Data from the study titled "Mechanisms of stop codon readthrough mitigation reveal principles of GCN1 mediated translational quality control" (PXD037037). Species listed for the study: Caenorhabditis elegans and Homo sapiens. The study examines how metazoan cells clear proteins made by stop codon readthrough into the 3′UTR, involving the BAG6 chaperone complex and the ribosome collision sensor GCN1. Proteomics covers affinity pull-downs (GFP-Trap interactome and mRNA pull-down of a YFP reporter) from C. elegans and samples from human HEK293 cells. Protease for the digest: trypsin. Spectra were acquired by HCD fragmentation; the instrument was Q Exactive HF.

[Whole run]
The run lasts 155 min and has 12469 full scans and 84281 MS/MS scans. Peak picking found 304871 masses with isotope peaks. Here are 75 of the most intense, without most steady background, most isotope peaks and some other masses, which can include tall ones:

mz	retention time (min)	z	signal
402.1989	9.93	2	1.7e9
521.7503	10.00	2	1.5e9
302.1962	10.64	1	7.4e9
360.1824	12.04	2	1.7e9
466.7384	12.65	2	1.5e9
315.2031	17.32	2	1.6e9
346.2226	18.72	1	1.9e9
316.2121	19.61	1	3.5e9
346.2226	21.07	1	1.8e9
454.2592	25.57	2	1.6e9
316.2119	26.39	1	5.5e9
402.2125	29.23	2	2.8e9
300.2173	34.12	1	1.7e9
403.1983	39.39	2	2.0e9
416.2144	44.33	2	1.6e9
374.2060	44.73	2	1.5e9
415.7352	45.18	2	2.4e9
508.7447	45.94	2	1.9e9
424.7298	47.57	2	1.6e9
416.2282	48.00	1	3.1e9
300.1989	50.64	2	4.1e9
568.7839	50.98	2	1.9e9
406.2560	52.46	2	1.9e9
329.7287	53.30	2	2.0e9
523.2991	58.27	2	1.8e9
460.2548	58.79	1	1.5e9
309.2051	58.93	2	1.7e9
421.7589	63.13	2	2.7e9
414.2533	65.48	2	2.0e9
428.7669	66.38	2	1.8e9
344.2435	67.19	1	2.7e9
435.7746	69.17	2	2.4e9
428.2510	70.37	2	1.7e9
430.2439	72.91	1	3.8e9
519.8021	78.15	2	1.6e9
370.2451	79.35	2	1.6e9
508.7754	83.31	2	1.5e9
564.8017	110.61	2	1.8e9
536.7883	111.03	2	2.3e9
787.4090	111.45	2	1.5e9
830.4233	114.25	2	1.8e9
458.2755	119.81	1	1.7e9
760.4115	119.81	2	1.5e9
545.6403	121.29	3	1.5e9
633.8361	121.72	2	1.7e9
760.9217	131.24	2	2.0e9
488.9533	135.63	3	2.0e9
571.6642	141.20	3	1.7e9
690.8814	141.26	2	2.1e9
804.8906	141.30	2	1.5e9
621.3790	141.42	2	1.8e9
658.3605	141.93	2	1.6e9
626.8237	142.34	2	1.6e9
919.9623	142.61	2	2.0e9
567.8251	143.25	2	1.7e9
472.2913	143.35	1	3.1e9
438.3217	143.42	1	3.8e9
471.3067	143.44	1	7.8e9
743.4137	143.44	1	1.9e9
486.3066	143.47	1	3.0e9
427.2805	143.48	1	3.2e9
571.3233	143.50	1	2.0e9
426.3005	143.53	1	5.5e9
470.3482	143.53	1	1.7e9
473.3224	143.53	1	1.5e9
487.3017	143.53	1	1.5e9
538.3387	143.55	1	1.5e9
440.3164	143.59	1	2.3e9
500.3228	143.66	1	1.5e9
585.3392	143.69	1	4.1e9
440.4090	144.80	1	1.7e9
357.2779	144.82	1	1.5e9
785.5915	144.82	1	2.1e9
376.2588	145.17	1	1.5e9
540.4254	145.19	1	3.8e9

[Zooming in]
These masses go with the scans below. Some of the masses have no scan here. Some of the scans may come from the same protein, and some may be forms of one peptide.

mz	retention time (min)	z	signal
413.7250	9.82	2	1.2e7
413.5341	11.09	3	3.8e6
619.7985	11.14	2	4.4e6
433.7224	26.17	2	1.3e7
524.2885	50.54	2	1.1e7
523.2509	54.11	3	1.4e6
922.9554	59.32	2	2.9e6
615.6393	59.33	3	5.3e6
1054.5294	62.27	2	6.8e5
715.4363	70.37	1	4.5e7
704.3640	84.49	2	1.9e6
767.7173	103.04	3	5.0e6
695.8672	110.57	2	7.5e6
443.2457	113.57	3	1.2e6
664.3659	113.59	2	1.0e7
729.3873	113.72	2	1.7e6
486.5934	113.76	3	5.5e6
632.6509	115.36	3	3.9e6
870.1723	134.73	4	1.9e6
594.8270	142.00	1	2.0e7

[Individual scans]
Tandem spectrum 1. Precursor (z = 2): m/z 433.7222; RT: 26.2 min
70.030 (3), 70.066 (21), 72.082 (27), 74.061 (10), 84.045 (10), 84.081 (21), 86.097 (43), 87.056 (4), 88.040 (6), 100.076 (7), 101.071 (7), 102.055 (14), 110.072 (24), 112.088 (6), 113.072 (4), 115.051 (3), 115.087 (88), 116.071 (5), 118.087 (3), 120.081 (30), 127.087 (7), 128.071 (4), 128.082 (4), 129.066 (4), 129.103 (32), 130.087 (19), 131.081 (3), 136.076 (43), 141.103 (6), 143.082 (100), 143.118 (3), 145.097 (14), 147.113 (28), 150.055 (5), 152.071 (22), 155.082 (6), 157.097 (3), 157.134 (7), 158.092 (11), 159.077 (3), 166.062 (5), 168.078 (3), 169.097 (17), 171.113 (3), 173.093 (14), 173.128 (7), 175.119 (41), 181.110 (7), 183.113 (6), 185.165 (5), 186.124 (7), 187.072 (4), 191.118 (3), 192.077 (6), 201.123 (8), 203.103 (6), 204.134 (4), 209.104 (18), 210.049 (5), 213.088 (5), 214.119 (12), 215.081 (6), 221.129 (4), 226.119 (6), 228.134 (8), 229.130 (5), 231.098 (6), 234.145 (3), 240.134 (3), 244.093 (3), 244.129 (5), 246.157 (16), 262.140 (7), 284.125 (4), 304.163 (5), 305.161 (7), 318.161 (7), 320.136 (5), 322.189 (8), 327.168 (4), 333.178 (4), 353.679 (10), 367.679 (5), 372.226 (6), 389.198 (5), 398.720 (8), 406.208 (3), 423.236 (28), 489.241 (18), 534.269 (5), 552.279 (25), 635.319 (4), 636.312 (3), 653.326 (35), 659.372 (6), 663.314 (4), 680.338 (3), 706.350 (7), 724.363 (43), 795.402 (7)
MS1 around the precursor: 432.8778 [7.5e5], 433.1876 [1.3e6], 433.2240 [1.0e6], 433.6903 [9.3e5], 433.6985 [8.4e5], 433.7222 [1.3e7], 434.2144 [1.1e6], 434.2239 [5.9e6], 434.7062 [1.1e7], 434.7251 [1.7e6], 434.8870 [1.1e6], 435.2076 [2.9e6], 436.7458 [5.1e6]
Best hit: AAATETFR
Confidence: 99%
Next best: none
Assignments: 175.119 = y1, 322.189 = y2, 423.236 = y3, 552.279 = y4, 653.326 = y5, 327.168 = y5++, 724.363 = y6, 795.402 = y7, 143.082 = b2, 214.119 = b3, 158.092 = y1-NH3, 305.161 = y2-NH3, 406.208 = y3-NH3, 534.269 = y4-H2O, 635.319 = y5-H2O, 318.161 = y5-H2O++, 706.350 = y6-H2O, 353.679 = y6-H2O++, 389.198 = y7-H2O++, 115.087 = a2, 186.124 = a3, 145.097 = internal AT-CO, 155.082 = internal AT-H2O, 173.093 = internal AT, 203.103 = internal TE-CO, 213.088 = internal TE-H2O, 226.119 = internal AAT-H2O, 231.098 = internal TE, 244.129 = internal AAT, 74.061 = imm. T, 84.045 = imm. E-H2O, 102.055 = imm. E, 112.088 = imm. R-NH3, 120.081 = imm. F

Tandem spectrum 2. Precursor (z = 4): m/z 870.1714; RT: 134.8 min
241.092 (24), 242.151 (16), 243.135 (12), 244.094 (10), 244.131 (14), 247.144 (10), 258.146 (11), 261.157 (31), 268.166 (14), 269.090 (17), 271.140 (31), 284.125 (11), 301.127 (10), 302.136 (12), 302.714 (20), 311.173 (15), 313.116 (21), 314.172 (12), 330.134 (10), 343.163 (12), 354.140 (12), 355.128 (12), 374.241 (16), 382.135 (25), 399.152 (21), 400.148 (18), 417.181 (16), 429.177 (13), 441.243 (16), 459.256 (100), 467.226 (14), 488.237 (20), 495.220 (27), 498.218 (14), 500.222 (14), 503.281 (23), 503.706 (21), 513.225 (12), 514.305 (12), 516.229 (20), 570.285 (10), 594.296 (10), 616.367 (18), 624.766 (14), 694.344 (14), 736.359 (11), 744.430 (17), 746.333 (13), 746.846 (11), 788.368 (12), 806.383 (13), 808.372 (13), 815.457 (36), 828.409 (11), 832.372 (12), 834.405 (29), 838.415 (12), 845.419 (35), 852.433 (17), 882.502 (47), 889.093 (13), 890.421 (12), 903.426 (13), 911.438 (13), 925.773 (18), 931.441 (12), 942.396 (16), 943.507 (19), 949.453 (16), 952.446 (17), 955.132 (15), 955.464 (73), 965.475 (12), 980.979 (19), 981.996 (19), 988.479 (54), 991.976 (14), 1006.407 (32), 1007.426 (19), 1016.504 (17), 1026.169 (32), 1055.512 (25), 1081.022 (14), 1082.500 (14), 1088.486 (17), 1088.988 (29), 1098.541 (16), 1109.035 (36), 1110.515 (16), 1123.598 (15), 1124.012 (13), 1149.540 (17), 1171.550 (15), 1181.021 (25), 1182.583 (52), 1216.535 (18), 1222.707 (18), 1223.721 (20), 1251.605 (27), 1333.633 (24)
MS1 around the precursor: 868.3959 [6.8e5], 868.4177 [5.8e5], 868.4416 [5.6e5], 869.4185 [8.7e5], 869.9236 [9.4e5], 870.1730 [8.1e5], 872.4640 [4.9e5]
Best hit: ARNEM[+15.9949]QMELEELGDRLDEAGGATQAQIELNK via the M+2 peak
Confidence: 80%
Next best: ARNEMQM[+15.9949]ELEELGDRLDEAGGATQAQIELNK via the M+2 peak, probability 20%
Assignments (first sequence): 261.157 = y2, 374.241 = y3, 503.281 = y4, 616.367 = y5, 744.430 = y6, 815.457 = y7, 943.507 = y8, 746.333 = b6, 1006.407 = b8, 503.706 = b8++, 624.766 = b10++, 1088.486 = b18++, 1124.012 = b19++, 1181.021 = b21++, 1216.535 = b22++, 1110.515 = b30+++, 244.131 = y2-NH3, 301.127 = b5-NH3++, 1088.988 = b18++ isotope

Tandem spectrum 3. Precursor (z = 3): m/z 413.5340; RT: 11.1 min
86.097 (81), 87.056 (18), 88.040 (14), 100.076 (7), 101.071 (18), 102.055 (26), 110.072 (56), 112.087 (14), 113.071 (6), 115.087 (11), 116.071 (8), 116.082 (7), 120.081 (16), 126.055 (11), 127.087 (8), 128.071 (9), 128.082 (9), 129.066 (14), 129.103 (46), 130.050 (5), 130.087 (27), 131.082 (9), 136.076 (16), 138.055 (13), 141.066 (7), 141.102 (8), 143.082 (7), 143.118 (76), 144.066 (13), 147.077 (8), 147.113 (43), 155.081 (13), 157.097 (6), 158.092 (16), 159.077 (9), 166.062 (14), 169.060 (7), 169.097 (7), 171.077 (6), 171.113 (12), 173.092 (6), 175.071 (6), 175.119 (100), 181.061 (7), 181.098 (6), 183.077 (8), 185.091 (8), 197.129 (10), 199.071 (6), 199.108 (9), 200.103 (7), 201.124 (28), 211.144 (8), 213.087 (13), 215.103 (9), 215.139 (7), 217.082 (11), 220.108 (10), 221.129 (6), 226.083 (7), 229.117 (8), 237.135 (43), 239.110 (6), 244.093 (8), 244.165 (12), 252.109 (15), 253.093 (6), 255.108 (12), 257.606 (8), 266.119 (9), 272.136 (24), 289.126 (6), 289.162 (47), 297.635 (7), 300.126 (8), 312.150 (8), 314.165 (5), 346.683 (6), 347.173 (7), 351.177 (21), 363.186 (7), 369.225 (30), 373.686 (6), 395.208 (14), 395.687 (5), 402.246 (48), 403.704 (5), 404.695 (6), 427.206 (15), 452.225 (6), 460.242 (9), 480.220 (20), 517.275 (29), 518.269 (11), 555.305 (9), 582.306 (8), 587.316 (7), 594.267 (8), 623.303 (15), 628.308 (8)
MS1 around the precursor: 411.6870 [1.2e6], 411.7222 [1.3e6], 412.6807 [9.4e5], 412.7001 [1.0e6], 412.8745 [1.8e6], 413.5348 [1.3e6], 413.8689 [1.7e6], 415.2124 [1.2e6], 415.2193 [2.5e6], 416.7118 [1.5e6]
Best hit: VHNENQDLNR
Confidence: 99%
Next best: none
Assignments: 175.119 = y1, 289.162 = y2, 402.246 = y3, 517.275 = y4, 237.135 = b2, 351.177 = b3, 480.220 = b4, 594.267 = b5, 297.635 = b5++, 158.092 = y1-NH3, 272.136 = y2-NH3, 628.308 = y5-NH3, 314.165 = y5-H2O++, 452.225 = a4, 86.097 = imm. L/I, 87.056 = imm. N, 88.040 = imm. D, 101.071 = imm. Q, 102.055 = imm. E, 110.072 = imm. H, 112.087 = imm. R-NH3

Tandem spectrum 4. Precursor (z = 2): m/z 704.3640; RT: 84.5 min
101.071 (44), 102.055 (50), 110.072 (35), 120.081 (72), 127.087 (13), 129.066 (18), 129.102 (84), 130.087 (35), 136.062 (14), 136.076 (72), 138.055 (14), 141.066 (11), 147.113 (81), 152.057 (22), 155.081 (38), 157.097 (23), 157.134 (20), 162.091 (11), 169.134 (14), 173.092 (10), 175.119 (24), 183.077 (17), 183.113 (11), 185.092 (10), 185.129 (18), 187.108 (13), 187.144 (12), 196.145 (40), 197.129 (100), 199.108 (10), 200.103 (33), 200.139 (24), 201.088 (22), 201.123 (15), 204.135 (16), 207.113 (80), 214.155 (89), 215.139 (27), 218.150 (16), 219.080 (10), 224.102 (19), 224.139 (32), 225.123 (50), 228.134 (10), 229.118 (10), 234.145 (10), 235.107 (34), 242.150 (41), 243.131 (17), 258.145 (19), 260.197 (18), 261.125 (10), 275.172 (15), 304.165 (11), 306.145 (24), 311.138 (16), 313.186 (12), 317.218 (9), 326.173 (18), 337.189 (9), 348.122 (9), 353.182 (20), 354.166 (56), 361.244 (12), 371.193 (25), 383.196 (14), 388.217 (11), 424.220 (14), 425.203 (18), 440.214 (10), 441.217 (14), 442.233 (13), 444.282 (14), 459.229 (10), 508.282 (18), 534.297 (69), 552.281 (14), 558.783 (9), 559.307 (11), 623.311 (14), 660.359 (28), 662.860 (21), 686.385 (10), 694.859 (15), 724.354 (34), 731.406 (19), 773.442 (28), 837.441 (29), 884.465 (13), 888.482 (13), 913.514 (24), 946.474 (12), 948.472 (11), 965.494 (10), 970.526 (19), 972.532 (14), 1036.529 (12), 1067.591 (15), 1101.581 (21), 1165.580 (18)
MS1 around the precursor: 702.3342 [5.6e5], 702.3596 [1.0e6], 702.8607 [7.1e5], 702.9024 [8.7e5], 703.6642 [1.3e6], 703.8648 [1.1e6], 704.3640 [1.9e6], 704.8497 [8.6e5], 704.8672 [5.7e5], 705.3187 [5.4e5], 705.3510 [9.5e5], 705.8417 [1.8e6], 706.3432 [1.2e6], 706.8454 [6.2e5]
Best hit: QLEAQLTDM[+15.9949]TLK via the M+1 peak
Confidence: 99%
Next best: none
Assignments: 147.113 = y1, 260.197 = y2, 361.244 = y3, 508.282 = y4, 623.311 = y5, 724.354 = y6, 837.441 = y7, 965.494 = y8, 1036.529 = y9, 1165.580 = y10, 242.150 = b2, 371.193 = b3, 442.233 = b4, 129.102 = y1-H2O, 130.087 = y1-NH3, 444.282 = y4-CH4SO, 559.307 = y5-CH4SO, 660.359 = y6-CH4SO, 773.442 = y7-CH4SO, 948.472 = y8-NH3, 972.532 = y9-CH4SO, 1101.581 = y10-CH4SO, 224.139 = b2-H2O, 225.123 = b2-NH3, 353.182 = b3-H2O, 354.166 = b3-NH3, 424.220 = b4-H2O, 425.203 = b4-NH3, 552.281 = b5-H2O, 101.071 = a1, 214.155 = a2, 694.859 = precursor-H2O++, 313.186 = internal AQL, 102.055 = imm. E

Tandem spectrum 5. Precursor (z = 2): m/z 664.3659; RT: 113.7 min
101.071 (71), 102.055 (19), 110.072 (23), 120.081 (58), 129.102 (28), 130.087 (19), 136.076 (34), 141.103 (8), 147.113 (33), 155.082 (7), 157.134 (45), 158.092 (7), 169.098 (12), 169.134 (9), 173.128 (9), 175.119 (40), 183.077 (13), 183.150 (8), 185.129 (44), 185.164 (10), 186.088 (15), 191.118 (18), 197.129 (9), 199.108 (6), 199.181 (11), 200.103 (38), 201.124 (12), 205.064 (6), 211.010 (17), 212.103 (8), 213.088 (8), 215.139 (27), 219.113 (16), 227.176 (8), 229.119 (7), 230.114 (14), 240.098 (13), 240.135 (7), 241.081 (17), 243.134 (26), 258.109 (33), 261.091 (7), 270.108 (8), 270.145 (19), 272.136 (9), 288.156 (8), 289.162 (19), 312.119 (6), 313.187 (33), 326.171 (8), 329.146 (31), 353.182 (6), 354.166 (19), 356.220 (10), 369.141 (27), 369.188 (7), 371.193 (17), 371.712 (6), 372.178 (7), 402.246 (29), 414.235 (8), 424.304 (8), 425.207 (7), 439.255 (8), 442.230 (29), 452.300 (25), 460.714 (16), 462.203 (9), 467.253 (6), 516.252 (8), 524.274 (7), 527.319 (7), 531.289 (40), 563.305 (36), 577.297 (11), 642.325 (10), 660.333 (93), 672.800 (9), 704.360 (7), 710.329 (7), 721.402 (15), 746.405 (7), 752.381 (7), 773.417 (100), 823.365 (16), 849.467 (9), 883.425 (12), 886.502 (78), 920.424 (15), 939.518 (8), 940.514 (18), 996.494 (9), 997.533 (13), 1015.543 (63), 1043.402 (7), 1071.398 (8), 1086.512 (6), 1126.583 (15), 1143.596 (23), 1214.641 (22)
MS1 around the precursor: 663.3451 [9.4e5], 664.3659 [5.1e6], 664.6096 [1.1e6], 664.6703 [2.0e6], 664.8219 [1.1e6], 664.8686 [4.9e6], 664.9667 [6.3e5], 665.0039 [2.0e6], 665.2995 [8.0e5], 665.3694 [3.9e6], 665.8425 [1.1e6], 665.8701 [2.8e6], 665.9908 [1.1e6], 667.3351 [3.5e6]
Best hit: IAQELIEELNR
Confidence: 99%
Next best: none
Assignments: 175.119 = y1, 289.162 = y2, 402.246 = y3, 531.289 = y4, 660.333 = y5, 773.417 = y6, 886.502 = y7, 1015.543 = y8, 1143.596 = y9, 1214.641 = y10, 185.129 = b2, 313.187 = b3, 442.230 = b4, 158.092 = y1-NH3, 272.136 = y2-NH3, 642.325 = y5-H2O, 997.533 = y8-H2O, 1126.583 = y9-NH3, 563.305 = y9-H2O++, 425.207 = b4-NH3, 157.134 = a2, 414.235 = a4, 329.146 = internal AQE, 353.182 = internal QEL-H2O, 354.166 = internal IEE-H2O, 356.220 = internal ELI, 371.193 = internal QEL, 372.178 = internal IEE, 101.071 = imm. Q, 102.055 = imm. E

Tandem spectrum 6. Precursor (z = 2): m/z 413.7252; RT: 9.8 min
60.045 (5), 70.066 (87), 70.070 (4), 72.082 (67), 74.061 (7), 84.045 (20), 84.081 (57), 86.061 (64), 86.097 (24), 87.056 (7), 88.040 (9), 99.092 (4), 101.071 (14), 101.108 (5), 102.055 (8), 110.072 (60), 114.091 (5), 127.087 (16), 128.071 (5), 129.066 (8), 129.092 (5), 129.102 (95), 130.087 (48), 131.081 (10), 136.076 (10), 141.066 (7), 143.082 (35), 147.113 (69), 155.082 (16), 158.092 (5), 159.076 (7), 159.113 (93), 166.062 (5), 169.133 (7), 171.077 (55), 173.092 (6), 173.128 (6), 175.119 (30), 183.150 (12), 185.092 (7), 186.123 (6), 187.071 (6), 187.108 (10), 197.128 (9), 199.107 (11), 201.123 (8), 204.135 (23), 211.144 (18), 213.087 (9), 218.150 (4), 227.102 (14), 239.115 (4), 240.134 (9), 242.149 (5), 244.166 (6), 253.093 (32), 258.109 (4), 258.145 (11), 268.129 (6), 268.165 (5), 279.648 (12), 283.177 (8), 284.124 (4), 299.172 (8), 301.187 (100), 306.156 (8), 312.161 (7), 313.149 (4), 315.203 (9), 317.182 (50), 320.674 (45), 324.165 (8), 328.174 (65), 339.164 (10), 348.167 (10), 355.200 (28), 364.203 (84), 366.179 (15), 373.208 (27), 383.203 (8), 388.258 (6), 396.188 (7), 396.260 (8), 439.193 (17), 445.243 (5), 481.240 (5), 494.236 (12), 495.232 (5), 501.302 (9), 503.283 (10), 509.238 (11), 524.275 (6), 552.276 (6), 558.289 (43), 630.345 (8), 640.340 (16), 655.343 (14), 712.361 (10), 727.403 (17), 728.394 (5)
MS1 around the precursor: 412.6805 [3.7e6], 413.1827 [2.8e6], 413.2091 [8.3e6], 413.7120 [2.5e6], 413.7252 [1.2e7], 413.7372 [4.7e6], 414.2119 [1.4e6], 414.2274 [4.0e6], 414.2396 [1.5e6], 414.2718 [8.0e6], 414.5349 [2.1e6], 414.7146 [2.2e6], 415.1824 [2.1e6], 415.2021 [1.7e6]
Best hit: SVHDLQK
Confidence: 95%
Next best: none
Assignments: 147.113 = y1, 388.258 = y3, 503.283 = y4, 640.340 = y5, 320.674 = y5++, 187.108 = b2, 324.165 = b3, 439.193 = b4, 552.276 = b5, 129.102 = y1-H2O, 130.087 = y1-NH3, 258.145 = y2-NH3, 312.161 = y5-NH3++, 306.156 = b3-H2O, 60.045 = a1, 159.113 = a2, 366.179 = internal HDL, 494.236 = internal HDLQ, 72.082 = imm. V, 84.045 = imm. Q-NH3, 84.081 = imm. K-NH3, 86.097 = imm. L/I, 88.040 = imm. D, 101.071 = imm. Q, 101.108 = imm. K, 110.072 = imm. H

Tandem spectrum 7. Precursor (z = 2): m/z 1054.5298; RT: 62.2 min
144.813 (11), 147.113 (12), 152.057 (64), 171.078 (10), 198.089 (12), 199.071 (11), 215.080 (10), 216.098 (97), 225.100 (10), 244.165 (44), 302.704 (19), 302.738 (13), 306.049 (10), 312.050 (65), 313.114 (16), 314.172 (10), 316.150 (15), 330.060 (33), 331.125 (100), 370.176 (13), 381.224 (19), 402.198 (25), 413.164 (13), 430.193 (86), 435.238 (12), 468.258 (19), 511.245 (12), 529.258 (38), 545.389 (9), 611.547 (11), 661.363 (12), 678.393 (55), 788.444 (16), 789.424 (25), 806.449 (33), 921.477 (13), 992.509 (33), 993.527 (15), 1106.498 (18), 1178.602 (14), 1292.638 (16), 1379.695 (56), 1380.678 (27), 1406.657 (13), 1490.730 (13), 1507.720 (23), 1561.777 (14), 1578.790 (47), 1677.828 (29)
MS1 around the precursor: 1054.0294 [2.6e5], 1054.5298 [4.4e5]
Best hit: NTDVVAQSNSVADQPISHPK via the M+1 peak
Confidence: 99%
Next best: none
Assignments: 147.113 = y1, 244.165 = y2, 381.224 = y3, 468.258 = y4, 678.393 = y6, 806.449 = y7, 921.477 = y8, 992.509 = y9, 1178.602 = y11, 1292.638 = y12, 1379.695 = y13, 1507.720 = y14, 1578.790 = y15, 1677.828 = y16, 216.098 = b2, 331.125 = b3, 430.193 = b4, 529.258 = b5, 661.363 = y6-NH3, 788.444 = y7-H2O, 789.424 = y7-NH3, 1490.730 = y14-NH3, 1561.777 = y15-NH3, 198.089 = b2-H2O, 199.071 = b2-NH3, 313.114 = b3-H2O, 413.164 = b4-NH3, 511.245 = b5-H2O, 402.198 = a4, 225.100 = internal SH, 314.172 = internal DVV, 316.150 = internal TDV, 435.238 = internal PISH

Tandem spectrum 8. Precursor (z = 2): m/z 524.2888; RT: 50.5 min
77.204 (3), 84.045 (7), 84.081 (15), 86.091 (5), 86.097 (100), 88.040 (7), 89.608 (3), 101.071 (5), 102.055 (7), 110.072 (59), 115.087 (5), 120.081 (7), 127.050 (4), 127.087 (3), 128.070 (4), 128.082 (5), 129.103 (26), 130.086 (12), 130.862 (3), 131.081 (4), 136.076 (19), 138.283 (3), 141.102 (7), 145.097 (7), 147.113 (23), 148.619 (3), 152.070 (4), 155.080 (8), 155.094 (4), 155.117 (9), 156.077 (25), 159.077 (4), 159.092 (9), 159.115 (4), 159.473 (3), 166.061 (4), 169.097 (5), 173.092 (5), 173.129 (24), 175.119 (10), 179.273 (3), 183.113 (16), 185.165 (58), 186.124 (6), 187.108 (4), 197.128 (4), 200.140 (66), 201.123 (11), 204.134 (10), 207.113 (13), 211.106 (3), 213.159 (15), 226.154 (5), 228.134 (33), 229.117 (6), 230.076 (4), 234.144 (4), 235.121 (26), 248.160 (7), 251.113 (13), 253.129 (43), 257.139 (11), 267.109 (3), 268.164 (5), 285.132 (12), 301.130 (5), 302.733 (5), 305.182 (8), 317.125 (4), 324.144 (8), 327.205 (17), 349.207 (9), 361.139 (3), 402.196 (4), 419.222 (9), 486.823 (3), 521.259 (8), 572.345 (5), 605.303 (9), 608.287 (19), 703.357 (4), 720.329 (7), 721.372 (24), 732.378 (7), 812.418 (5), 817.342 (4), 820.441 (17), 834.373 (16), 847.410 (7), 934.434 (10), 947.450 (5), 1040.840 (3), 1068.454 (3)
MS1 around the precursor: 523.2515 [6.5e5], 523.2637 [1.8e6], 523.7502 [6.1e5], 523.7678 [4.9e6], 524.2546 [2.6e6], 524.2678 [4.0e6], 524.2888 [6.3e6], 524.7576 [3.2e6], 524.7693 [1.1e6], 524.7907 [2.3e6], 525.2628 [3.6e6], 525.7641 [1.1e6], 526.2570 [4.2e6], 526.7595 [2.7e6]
Best hit: NLVLSGDTTK
Confidence: 99%
Next best: none
Assignments: 147.113 = y1, 248.160 = y2, 349.207 = y3, 521.259 = y5, 608.287 = y6, 721.372 = y7, 820.441 = y8, 228.134 = b2, 327.205 = b3, 129.103 = y1-H2O, 130.086 = y1-NH3, 703.357 = y7-H2O, 211.106 = b2-NH3, 200.140 = a2, 84.081 = imm. K-NH3, 86.097 = imm. L/I, 88.040 = imm. D

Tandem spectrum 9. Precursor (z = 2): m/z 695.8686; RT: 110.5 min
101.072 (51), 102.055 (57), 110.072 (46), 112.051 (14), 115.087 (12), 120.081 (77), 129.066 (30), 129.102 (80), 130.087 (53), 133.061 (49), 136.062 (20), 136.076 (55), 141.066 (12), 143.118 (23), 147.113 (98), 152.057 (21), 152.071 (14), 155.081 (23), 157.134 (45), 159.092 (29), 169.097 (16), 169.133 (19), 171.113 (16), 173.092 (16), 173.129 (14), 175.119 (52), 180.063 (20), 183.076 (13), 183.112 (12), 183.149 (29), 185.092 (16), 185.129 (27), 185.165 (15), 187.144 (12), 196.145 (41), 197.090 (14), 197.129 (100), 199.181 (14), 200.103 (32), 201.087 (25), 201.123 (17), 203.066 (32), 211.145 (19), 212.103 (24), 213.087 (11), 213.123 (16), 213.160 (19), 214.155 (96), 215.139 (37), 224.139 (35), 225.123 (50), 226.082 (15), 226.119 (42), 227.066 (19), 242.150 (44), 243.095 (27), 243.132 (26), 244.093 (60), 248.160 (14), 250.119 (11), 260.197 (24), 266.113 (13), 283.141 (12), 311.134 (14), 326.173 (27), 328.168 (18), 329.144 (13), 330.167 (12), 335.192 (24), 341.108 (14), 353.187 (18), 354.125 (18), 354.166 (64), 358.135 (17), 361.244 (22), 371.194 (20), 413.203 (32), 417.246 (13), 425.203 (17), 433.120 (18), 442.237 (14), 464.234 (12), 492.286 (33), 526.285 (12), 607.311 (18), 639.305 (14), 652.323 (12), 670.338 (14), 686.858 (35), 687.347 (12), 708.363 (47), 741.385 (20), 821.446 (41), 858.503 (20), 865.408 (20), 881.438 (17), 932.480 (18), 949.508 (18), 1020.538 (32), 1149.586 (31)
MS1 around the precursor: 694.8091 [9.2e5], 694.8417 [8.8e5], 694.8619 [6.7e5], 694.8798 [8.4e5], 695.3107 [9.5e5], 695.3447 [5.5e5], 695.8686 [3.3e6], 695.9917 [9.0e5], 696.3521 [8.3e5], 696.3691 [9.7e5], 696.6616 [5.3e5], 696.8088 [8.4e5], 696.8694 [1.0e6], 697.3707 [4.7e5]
Best hit: QLEAQLTDMTLK
Confidence: 99%
Next best: none
Assignments: 147.113 = y1, 260.197 = y2, 361.244 = y3, 492.286 = y4, 607.311 = y5, 708.363 = y6, 821.446 = y7, 949.508 = y8, 1020.538 = y9, 1149.586 = y10, 242.150 = b2, 371.194 = b3, 442.237 = b4, 129.102 = y1-H2O, 130.087 = y1-NH3, 932.480 = y8-NH3, 224.139 = b2-H2O, 225.123 = b2-NH3, 353.187 = b3-H2O, 354.166 = b3-NH3, 425.203 = b4-NH3, 881.438 = b8-H2O, 101.072 = a1, 214.155 = a2, 686.858 = precursor-H2O++, 687.347 = precursor-NH3++, 311.134 = internal EAQ-H2O, 329.144 = internal EAQ, 330.167 = internal LTD, 102.055 = imm. E

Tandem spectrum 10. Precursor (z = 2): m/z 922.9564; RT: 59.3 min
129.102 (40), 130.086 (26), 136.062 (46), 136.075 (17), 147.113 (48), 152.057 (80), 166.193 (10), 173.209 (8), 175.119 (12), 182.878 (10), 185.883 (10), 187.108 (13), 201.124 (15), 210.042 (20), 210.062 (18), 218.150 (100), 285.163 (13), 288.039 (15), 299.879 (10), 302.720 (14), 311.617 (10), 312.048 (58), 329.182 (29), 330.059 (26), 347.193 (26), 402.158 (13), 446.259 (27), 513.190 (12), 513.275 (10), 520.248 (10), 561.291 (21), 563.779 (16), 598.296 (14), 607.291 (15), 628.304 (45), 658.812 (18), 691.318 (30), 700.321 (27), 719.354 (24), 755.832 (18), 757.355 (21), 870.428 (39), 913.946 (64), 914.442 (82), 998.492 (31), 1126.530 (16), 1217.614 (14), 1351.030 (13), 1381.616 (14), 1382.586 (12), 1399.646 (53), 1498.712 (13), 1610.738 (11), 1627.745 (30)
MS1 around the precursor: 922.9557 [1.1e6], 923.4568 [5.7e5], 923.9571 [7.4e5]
Best hit: QREVDELQQSADVEAK
Confidence: 99%
Next best: none
Assignments: 147.113 = y1, 218.150 = y2, 347.193 = y3, 446.259 = y4, 561.291 = y5, 719.354 = y7, 1217.614 = y11, 285.163 = b2, 513.275 = b4, 628.304 = b5, 757.355 = b6, 870.428 = b7, 998.492 = b8, 1126.530 = b9, 563.779 = b9++, 607.291 = b10++, 1399.646 = b12, 700.321 = b12++, 1498.712 = b13, 1627.745 = b14, 129.102 = y1-H2O, 130.086 = y1-NH3, 201.124 = y2-NH3, 329.182 = y3-H2O, 598.296 = b10-H2O++, 1381.616 = b12-H2O, 691.318 = b12-H2O++, 1610.738 = b14-NH3, 913.946 = precursor-H2O++, 914.442 = precursor-NH3++

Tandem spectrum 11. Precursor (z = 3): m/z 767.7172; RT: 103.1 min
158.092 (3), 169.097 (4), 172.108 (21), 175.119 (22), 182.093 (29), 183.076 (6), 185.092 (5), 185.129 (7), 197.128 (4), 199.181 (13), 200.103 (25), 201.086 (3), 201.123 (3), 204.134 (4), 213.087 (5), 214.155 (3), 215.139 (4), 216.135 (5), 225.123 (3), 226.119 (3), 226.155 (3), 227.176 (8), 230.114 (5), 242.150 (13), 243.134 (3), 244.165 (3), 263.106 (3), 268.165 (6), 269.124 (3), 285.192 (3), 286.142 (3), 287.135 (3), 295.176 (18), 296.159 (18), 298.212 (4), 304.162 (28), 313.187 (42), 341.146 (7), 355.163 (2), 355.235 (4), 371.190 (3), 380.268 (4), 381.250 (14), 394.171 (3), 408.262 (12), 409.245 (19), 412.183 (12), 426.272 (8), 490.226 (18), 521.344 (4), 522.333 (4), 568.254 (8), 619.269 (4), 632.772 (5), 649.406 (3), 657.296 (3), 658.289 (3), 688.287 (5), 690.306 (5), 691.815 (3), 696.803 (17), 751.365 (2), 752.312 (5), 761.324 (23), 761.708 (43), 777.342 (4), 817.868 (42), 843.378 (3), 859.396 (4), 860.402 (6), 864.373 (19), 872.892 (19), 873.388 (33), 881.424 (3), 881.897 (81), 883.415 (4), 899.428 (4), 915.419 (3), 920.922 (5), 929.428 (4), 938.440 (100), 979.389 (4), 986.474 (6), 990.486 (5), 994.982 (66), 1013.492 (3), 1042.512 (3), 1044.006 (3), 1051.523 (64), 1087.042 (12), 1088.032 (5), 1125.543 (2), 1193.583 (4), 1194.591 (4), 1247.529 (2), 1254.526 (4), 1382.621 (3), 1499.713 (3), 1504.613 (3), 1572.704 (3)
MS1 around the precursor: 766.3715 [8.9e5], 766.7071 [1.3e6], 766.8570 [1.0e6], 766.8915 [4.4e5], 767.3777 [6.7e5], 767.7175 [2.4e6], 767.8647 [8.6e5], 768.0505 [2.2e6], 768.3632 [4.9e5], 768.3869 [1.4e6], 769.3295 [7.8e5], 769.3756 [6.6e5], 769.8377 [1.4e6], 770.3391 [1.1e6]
Best hit: QALLIQLEQERDSSAEGEER
Confidence: 99%
Next best: none
Assignments: 175.119 = y1, 304.162 = y2, 490.226 = y4, 619.269 = y5, 690.306 = y6, 777.342 = y7, 864.373 = y8, 979.389 = y9, 568.254 = y10++, 632.772 = y11++, 696.803 = y12++, 761.324 = y13++, 817.868 = y14++, 881.897 = y15++, 938.440 = y16++, 994.982 = y17++, 1051.523 = y18++, 1087.042 = y19++, 200.103 = b2, 313.187 = b3, 426.272 = b4, 158.092 = y1-NH3, 287.135 = y2-NH3, 688.287 = y12-NH3++, 1504.613 = y13-NH3, 872.892 = y15-H2O++, 873.388 = y15-NH3++, 929.428 = y16-H2O++, 986.474 = y17-NH3++, 1042.512 = y18-H2O++, 182.093 = b2-H2O, 183.076 = b2-NH3, 295.176 = b3-H2O, 296.159 = b3-NH3, 408.262 = b4-H2O, 409.245 = b4-NH3, 521.344 = b5-H2O, 522.333 = b5-NH3, 649.406 = b6-H2O, 990.486 = b18-H2O++, 172.108 = a2, 285.192 = a3, 761.708 = precursor-H2O+++, 185.129 = internal AL, 199.181 = internal LL-CO, 201.086 = internal AE, 214.155 = internal IQ-CO, 215.139 = internal LE-CO, 225.123 = internal LE-H2O, 227.176 = internal LL, 242.150 = internal IQ, 243.134 = internal LE, 298.212 = internal ALL, 355.235 = internal LIQ, 371.190 = internal QLE

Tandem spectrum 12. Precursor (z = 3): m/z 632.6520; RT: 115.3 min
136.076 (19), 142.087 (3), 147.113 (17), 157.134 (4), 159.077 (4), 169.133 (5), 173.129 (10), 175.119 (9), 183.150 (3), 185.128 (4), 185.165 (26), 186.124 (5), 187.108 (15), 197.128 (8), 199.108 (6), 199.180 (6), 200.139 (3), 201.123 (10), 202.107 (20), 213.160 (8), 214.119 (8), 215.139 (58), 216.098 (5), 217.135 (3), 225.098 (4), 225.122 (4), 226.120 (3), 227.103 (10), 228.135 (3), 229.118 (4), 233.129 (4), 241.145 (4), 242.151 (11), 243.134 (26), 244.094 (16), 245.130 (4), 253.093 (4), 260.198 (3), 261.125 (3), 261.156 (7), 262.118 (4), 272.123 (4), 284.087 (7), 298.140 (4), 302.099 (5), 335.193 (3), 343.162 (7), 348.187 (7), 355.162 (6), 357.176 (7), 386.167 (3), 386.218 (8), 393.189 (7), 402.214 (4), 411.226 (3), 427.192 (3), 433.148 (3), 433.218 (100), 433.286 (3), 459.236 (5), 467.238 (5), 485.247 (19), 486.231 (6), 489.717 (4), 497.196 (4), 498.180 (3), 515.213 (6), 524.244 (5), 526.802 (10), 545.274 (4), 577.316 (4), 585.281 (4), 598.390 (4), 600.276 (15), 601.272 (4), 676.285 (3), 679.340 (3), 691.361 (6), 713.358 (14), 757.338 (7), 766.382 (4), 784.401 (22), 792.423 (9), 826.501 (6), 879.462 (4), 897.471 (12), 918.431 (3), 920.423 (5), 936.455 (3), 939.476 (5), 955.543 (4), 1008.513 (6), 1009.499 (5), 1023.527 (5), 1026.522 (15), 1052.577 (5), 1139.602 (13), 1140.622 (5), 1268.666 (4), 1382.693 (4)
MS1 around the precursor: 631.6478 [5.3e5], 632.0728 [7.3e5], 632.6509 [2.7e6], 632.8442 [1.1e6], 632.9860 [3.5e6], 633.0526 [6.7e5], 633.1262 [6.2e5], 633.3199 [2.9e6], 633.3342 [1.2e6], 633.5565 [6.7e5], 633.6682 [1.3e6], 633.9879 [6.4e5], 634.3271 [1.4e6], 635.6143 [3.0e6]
Best hit: LEGDVNELEIALDHSNK
Confidence: 99%
Next best: none
Assignments: 147.113 = y1, 261.156 = y2, 348.187 = y3, 485.247 = y4, 600.276 = y5, 713.358 = y6, 357.176 = y6++, 784.401 = y7, 897.471 = y8, 1026.522 = y9, 1139.602 = y10, 1268.666 = y11, 1382.693 = y12, 243.134 = b2, 757.338 = b7, 467.238 = y4-H2O, 766.382 = y7-H2O, 879.462 = y8-H2O, 1008.513 = y9-H2O, 1009.499 = y9-NH3, 225.122 = b2-H2O, 215.139 = a2, 272.123 = internal GDV, 284.087 = internal EGD-H2O, 302.099 = internal EGD, 343.162 = internal VNE, 386.167 = internal GDVN

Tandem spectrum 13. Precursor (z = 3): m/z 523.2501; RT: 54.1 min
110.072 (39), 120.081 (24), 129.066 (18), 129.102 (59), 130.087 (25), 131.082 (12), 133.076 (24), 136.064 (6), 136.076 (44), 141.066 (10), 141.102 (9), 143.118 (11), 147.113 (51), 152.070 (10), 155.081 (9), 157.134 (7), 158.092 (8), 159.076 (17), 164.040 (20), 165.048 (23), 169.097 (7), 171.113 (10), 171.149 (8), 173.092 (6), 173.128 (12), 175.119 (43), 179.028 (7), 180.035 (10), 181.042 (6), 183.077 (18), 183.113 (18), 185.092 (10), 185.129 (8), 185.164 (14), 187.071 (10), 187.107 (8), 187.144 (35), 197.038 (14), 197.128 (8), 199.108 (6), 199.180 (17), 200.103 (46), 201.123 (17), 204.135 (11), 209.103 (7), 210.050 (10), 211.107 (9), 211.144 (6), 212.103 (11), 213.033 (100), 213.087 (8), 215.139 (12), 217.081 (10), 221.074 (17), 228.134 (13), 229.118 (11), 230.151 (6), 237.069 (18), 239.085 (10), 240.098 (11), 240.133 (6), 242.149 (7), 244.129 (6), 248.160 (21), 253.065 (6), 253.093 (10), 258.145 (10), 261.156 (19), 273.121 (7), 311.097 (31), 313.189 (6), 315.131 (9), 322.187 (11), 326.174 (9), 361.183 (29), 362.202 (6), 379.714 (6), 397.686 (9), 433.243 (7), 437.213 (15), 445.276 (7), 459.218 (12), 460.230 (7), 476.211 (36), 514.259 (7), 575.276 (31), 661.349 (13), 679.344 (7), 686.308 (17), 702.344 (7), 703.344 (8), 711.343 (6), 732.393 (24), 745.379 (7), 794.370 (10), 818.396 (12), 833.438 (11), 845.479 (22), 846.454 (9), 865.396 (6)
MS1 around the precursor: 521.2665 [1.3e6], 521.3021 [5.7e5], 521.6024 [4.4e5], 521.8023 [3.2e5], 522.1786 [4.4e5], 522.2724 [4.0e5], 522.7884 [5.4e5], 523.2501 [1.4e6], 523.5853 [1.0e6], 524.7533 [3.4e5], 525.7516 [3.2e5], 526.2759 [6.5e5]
Best hit: LAHDLEDAQVDADR
Confidence: 99%
Next best: none
Assignments: 175.119 = y1, 361.183 = y3, 476.211 = y4, 575.276 = y5, 703.344 = y6, 185.129 = b2, 322.187 = b3, 437.213 = b4, 679.344 = b6, 794.370 = b7, 397.686 = b7++, 865.396 = b8, 158.092 = y1-NH3, 273.121 = y2-NH3, 686.308 = y6-NH3, 157.134 = a2, 110.072 = imm. H

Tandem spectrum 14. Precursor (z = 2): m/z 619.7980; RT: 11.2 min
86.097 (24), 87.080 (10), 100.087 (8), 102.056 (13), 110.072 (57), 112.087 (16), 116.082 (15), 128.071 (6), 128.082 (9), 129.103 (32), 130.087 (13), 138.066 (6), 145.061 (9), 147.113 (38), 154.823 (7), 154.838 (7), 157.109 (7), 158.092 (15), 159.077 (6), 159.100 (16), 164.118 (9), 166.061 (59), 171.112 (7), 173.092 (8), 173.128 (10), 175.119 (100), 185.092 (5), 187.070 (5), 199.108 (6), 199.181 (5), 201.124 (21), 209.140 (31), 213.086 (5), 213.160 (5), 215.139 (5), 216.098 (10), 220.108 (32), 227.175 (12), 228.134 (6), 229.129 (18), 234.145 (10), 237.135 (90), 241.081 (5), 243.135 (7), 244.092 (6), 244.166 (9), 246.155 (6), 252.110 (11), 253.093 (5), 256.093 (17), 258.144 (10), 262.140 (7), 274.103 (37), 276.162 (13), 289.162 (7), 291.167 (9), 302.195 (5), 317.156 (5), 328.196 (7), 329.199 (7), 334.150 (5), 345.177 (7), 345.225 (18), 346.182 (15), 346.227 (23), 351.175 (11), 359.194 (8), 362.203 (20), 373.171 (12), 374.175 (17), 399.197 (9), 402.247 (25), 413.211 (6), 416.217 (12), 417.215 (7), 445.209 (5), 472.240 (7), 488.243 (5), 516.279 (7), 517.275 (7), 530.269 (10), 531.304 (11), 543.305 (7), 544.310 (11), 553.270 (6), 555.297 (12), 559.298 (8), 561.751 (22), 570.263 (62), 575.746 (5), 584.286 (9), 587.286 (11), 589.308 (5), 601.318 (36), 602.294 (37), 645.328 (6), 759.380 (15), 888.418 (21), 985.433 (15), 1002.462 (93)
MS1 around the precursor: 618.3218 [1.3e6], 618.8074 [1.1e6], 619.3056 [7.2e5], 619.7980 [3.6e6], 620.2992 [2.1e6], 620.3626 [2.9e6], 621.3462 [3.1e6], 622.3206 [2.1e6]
Same neutral mass as scan 3, at another charge and at about the same time. Shared peaks include that scan's b2, b3, y1, y2, y3 and y4.
Best hit: VHNENQDLNR
Confidence: 99%
Next best: none
Assignments: 175.119 = y1, 289.162 = y2, 402.247 = y3, 517.275 = y4, 645.328 = y5, 759.380 = y6, 888.418 = y7, 1002.462 = y8, 570.263 = y9++, 237.135 = b2, 351.175 = b3, 157.109 = y1-H2O, 158.092 = y1-NH3, 985.433 = y8-NH3, 561.751 = y9-NH3++, 334.150 = b3-NH3, 209.140 = a2, 86.097 = imm. L/I, 102.056 = imm. E, 110.072 = imm. H, 112.087 = imm. R-NH3

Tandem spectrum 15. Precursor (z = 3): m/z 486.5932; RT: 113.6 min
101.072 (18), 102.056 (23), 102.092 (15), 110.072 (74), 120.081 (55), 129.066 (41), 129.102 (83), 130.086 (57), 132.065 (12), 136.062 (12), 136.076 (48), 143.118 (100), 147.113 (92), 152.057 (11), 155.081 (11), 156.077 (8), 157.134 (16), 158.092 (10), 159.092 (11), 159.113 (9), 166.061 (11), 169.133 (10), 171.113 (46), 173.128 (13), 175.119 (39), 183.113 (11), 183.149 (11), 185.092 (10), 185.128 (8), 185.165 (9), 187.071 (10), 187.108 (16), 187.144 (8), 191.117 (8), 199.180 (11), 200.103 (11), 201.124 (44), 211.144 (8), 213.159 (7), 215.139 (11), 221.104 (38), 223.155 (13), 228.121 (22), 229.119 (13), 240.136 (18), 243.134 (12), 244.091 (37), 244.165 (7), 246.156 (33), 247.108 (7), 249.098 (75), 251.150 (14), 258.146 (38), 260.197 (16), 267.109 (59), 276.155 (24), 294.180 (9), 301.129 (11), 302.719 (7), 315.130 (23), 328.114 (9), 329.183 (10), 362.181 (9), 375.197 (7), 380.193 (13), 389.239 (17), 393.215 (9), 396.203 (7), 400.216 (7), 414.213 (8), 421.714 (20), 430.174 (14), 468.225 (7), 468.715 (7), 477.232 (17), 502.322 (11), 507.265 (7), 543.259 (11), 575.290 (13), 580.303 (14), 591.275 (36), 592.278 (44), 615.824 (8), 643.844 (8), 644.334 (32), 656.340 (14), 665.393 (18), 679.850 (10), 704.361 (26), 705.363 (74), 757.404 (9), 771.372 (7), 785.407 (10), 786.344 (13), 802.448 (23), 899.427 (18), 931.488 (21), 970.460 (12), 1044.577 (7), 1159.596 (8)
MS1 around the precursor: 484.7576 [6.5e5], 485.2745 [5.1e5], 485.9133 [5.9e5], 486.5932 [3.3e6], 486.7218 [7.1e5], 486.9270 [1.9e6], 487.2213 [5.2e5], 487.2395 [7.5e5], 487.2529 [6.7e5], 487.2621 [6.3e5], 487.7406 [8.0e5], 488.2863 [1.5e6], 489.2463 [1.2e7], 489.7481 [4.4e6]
Best hit: VAGADIEHYLLEK
Confidence: 99%
Next best: none
Assignments: 147.113 = y1, 276.155 = y2, 389.239 = y3, 502.322 = y4, 665.393 = y5, 802.448 = y6, 931.488 = y7, 1044.577 = y8, 1159.596 = y9, 580.303 = y9++, 615.824 = y10++, 644.334 = y11++, 679.850 = y12++, 171.113 = b2, 656.340 = b12++, 129.102 = y1-H2O, 130.086 = y1-NH3, 258.146 = y2-H2O, 785.407 = y6-NH3, 393.215 = y6-NH3++, 143.118 = a2, 200.103 = internal AGA, 244.091 = internal GAD, 315.130 = internal AGAD, 362.181 = internal IEH-H2O, 380.193 = internal IEH, 414.213 = internal HYL, 430.174 = internal EHY, 543.259 = internal IEHY, 102.056 = imm. E, 110.072 = imm. H, 136.076 = imm. Y

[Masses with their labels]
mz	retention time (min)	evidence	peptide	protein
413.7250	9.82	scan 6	SVHDLQK	myo-5
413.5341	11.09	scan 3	VHNENQDLNR	myo-5
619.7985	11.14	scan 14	VHNENQDLNR	myo-5
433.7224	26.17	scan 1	AAATETFR	myo-5
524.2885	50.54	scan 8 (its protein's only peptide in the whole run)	NLVLSGDTTK	C50F4.8 (rests on one peptide)
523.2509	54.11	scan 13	LAHDLEDAQVDADR	myo-5
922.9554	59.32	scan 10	QREVDELQQSADVEAK	myo-5
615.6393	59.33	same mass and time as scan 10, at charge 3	QREVDELQQSADVEAK	myo-5
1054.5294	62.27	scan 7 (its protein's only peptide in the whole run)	NTDVVAQSNSVADQPISHPK via the M+1 peak	C50F4.8 (rests on one peptide)
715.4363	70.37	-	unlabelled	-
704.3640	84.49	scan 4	QLEAQLTDM[+15.9949]TLK via the M+1 peak	myo-5
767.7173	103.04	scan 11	QALLIQLEQERDSSAEGEER	myo-5
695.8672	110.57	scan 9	QLEAQLTDMTLK	myo-5
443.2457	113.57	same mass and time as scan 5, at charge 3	IAQELIEELNR	myo-5
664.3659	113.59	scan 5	IAQELIEELNR	myo-5
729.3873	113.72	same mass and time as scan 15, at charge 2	VAGADIEHYLLEK	myo-5
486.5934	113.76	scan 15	VAGADIEHYLLEK	myo-5
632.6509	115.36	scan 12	LEGDVNELEIALDHSNK	myo-5
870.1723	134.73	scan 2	ARNEM[+15.9949]QMELEELGDRLDEAGGATQAQIELNK via the M+2 peak (site uncertain)	myo-5
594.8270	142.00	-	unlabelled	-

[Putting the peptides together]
- Scans 1, 2, 3, 4, 5, 6, 9, 10, 11, 12, 13, 14 and 15: 11 peptides of MYOsin heavy chain structural genes (myo-5, Q21000). These scans cover residues 256-268, 895-914, 1071-1081, 1145-1175, 1235-1250, 1261-1272, 1290-1299, 1431-1444, 1486-1493, 1532-1538 and 1628-1644 of its 1974 residues.
- Scans 7 and 8: 2 peptides of CPG4 domain-containing protein (C50F4.8, Q18743). These scans cover residues 165-174 and 254-273 of its 300 residues.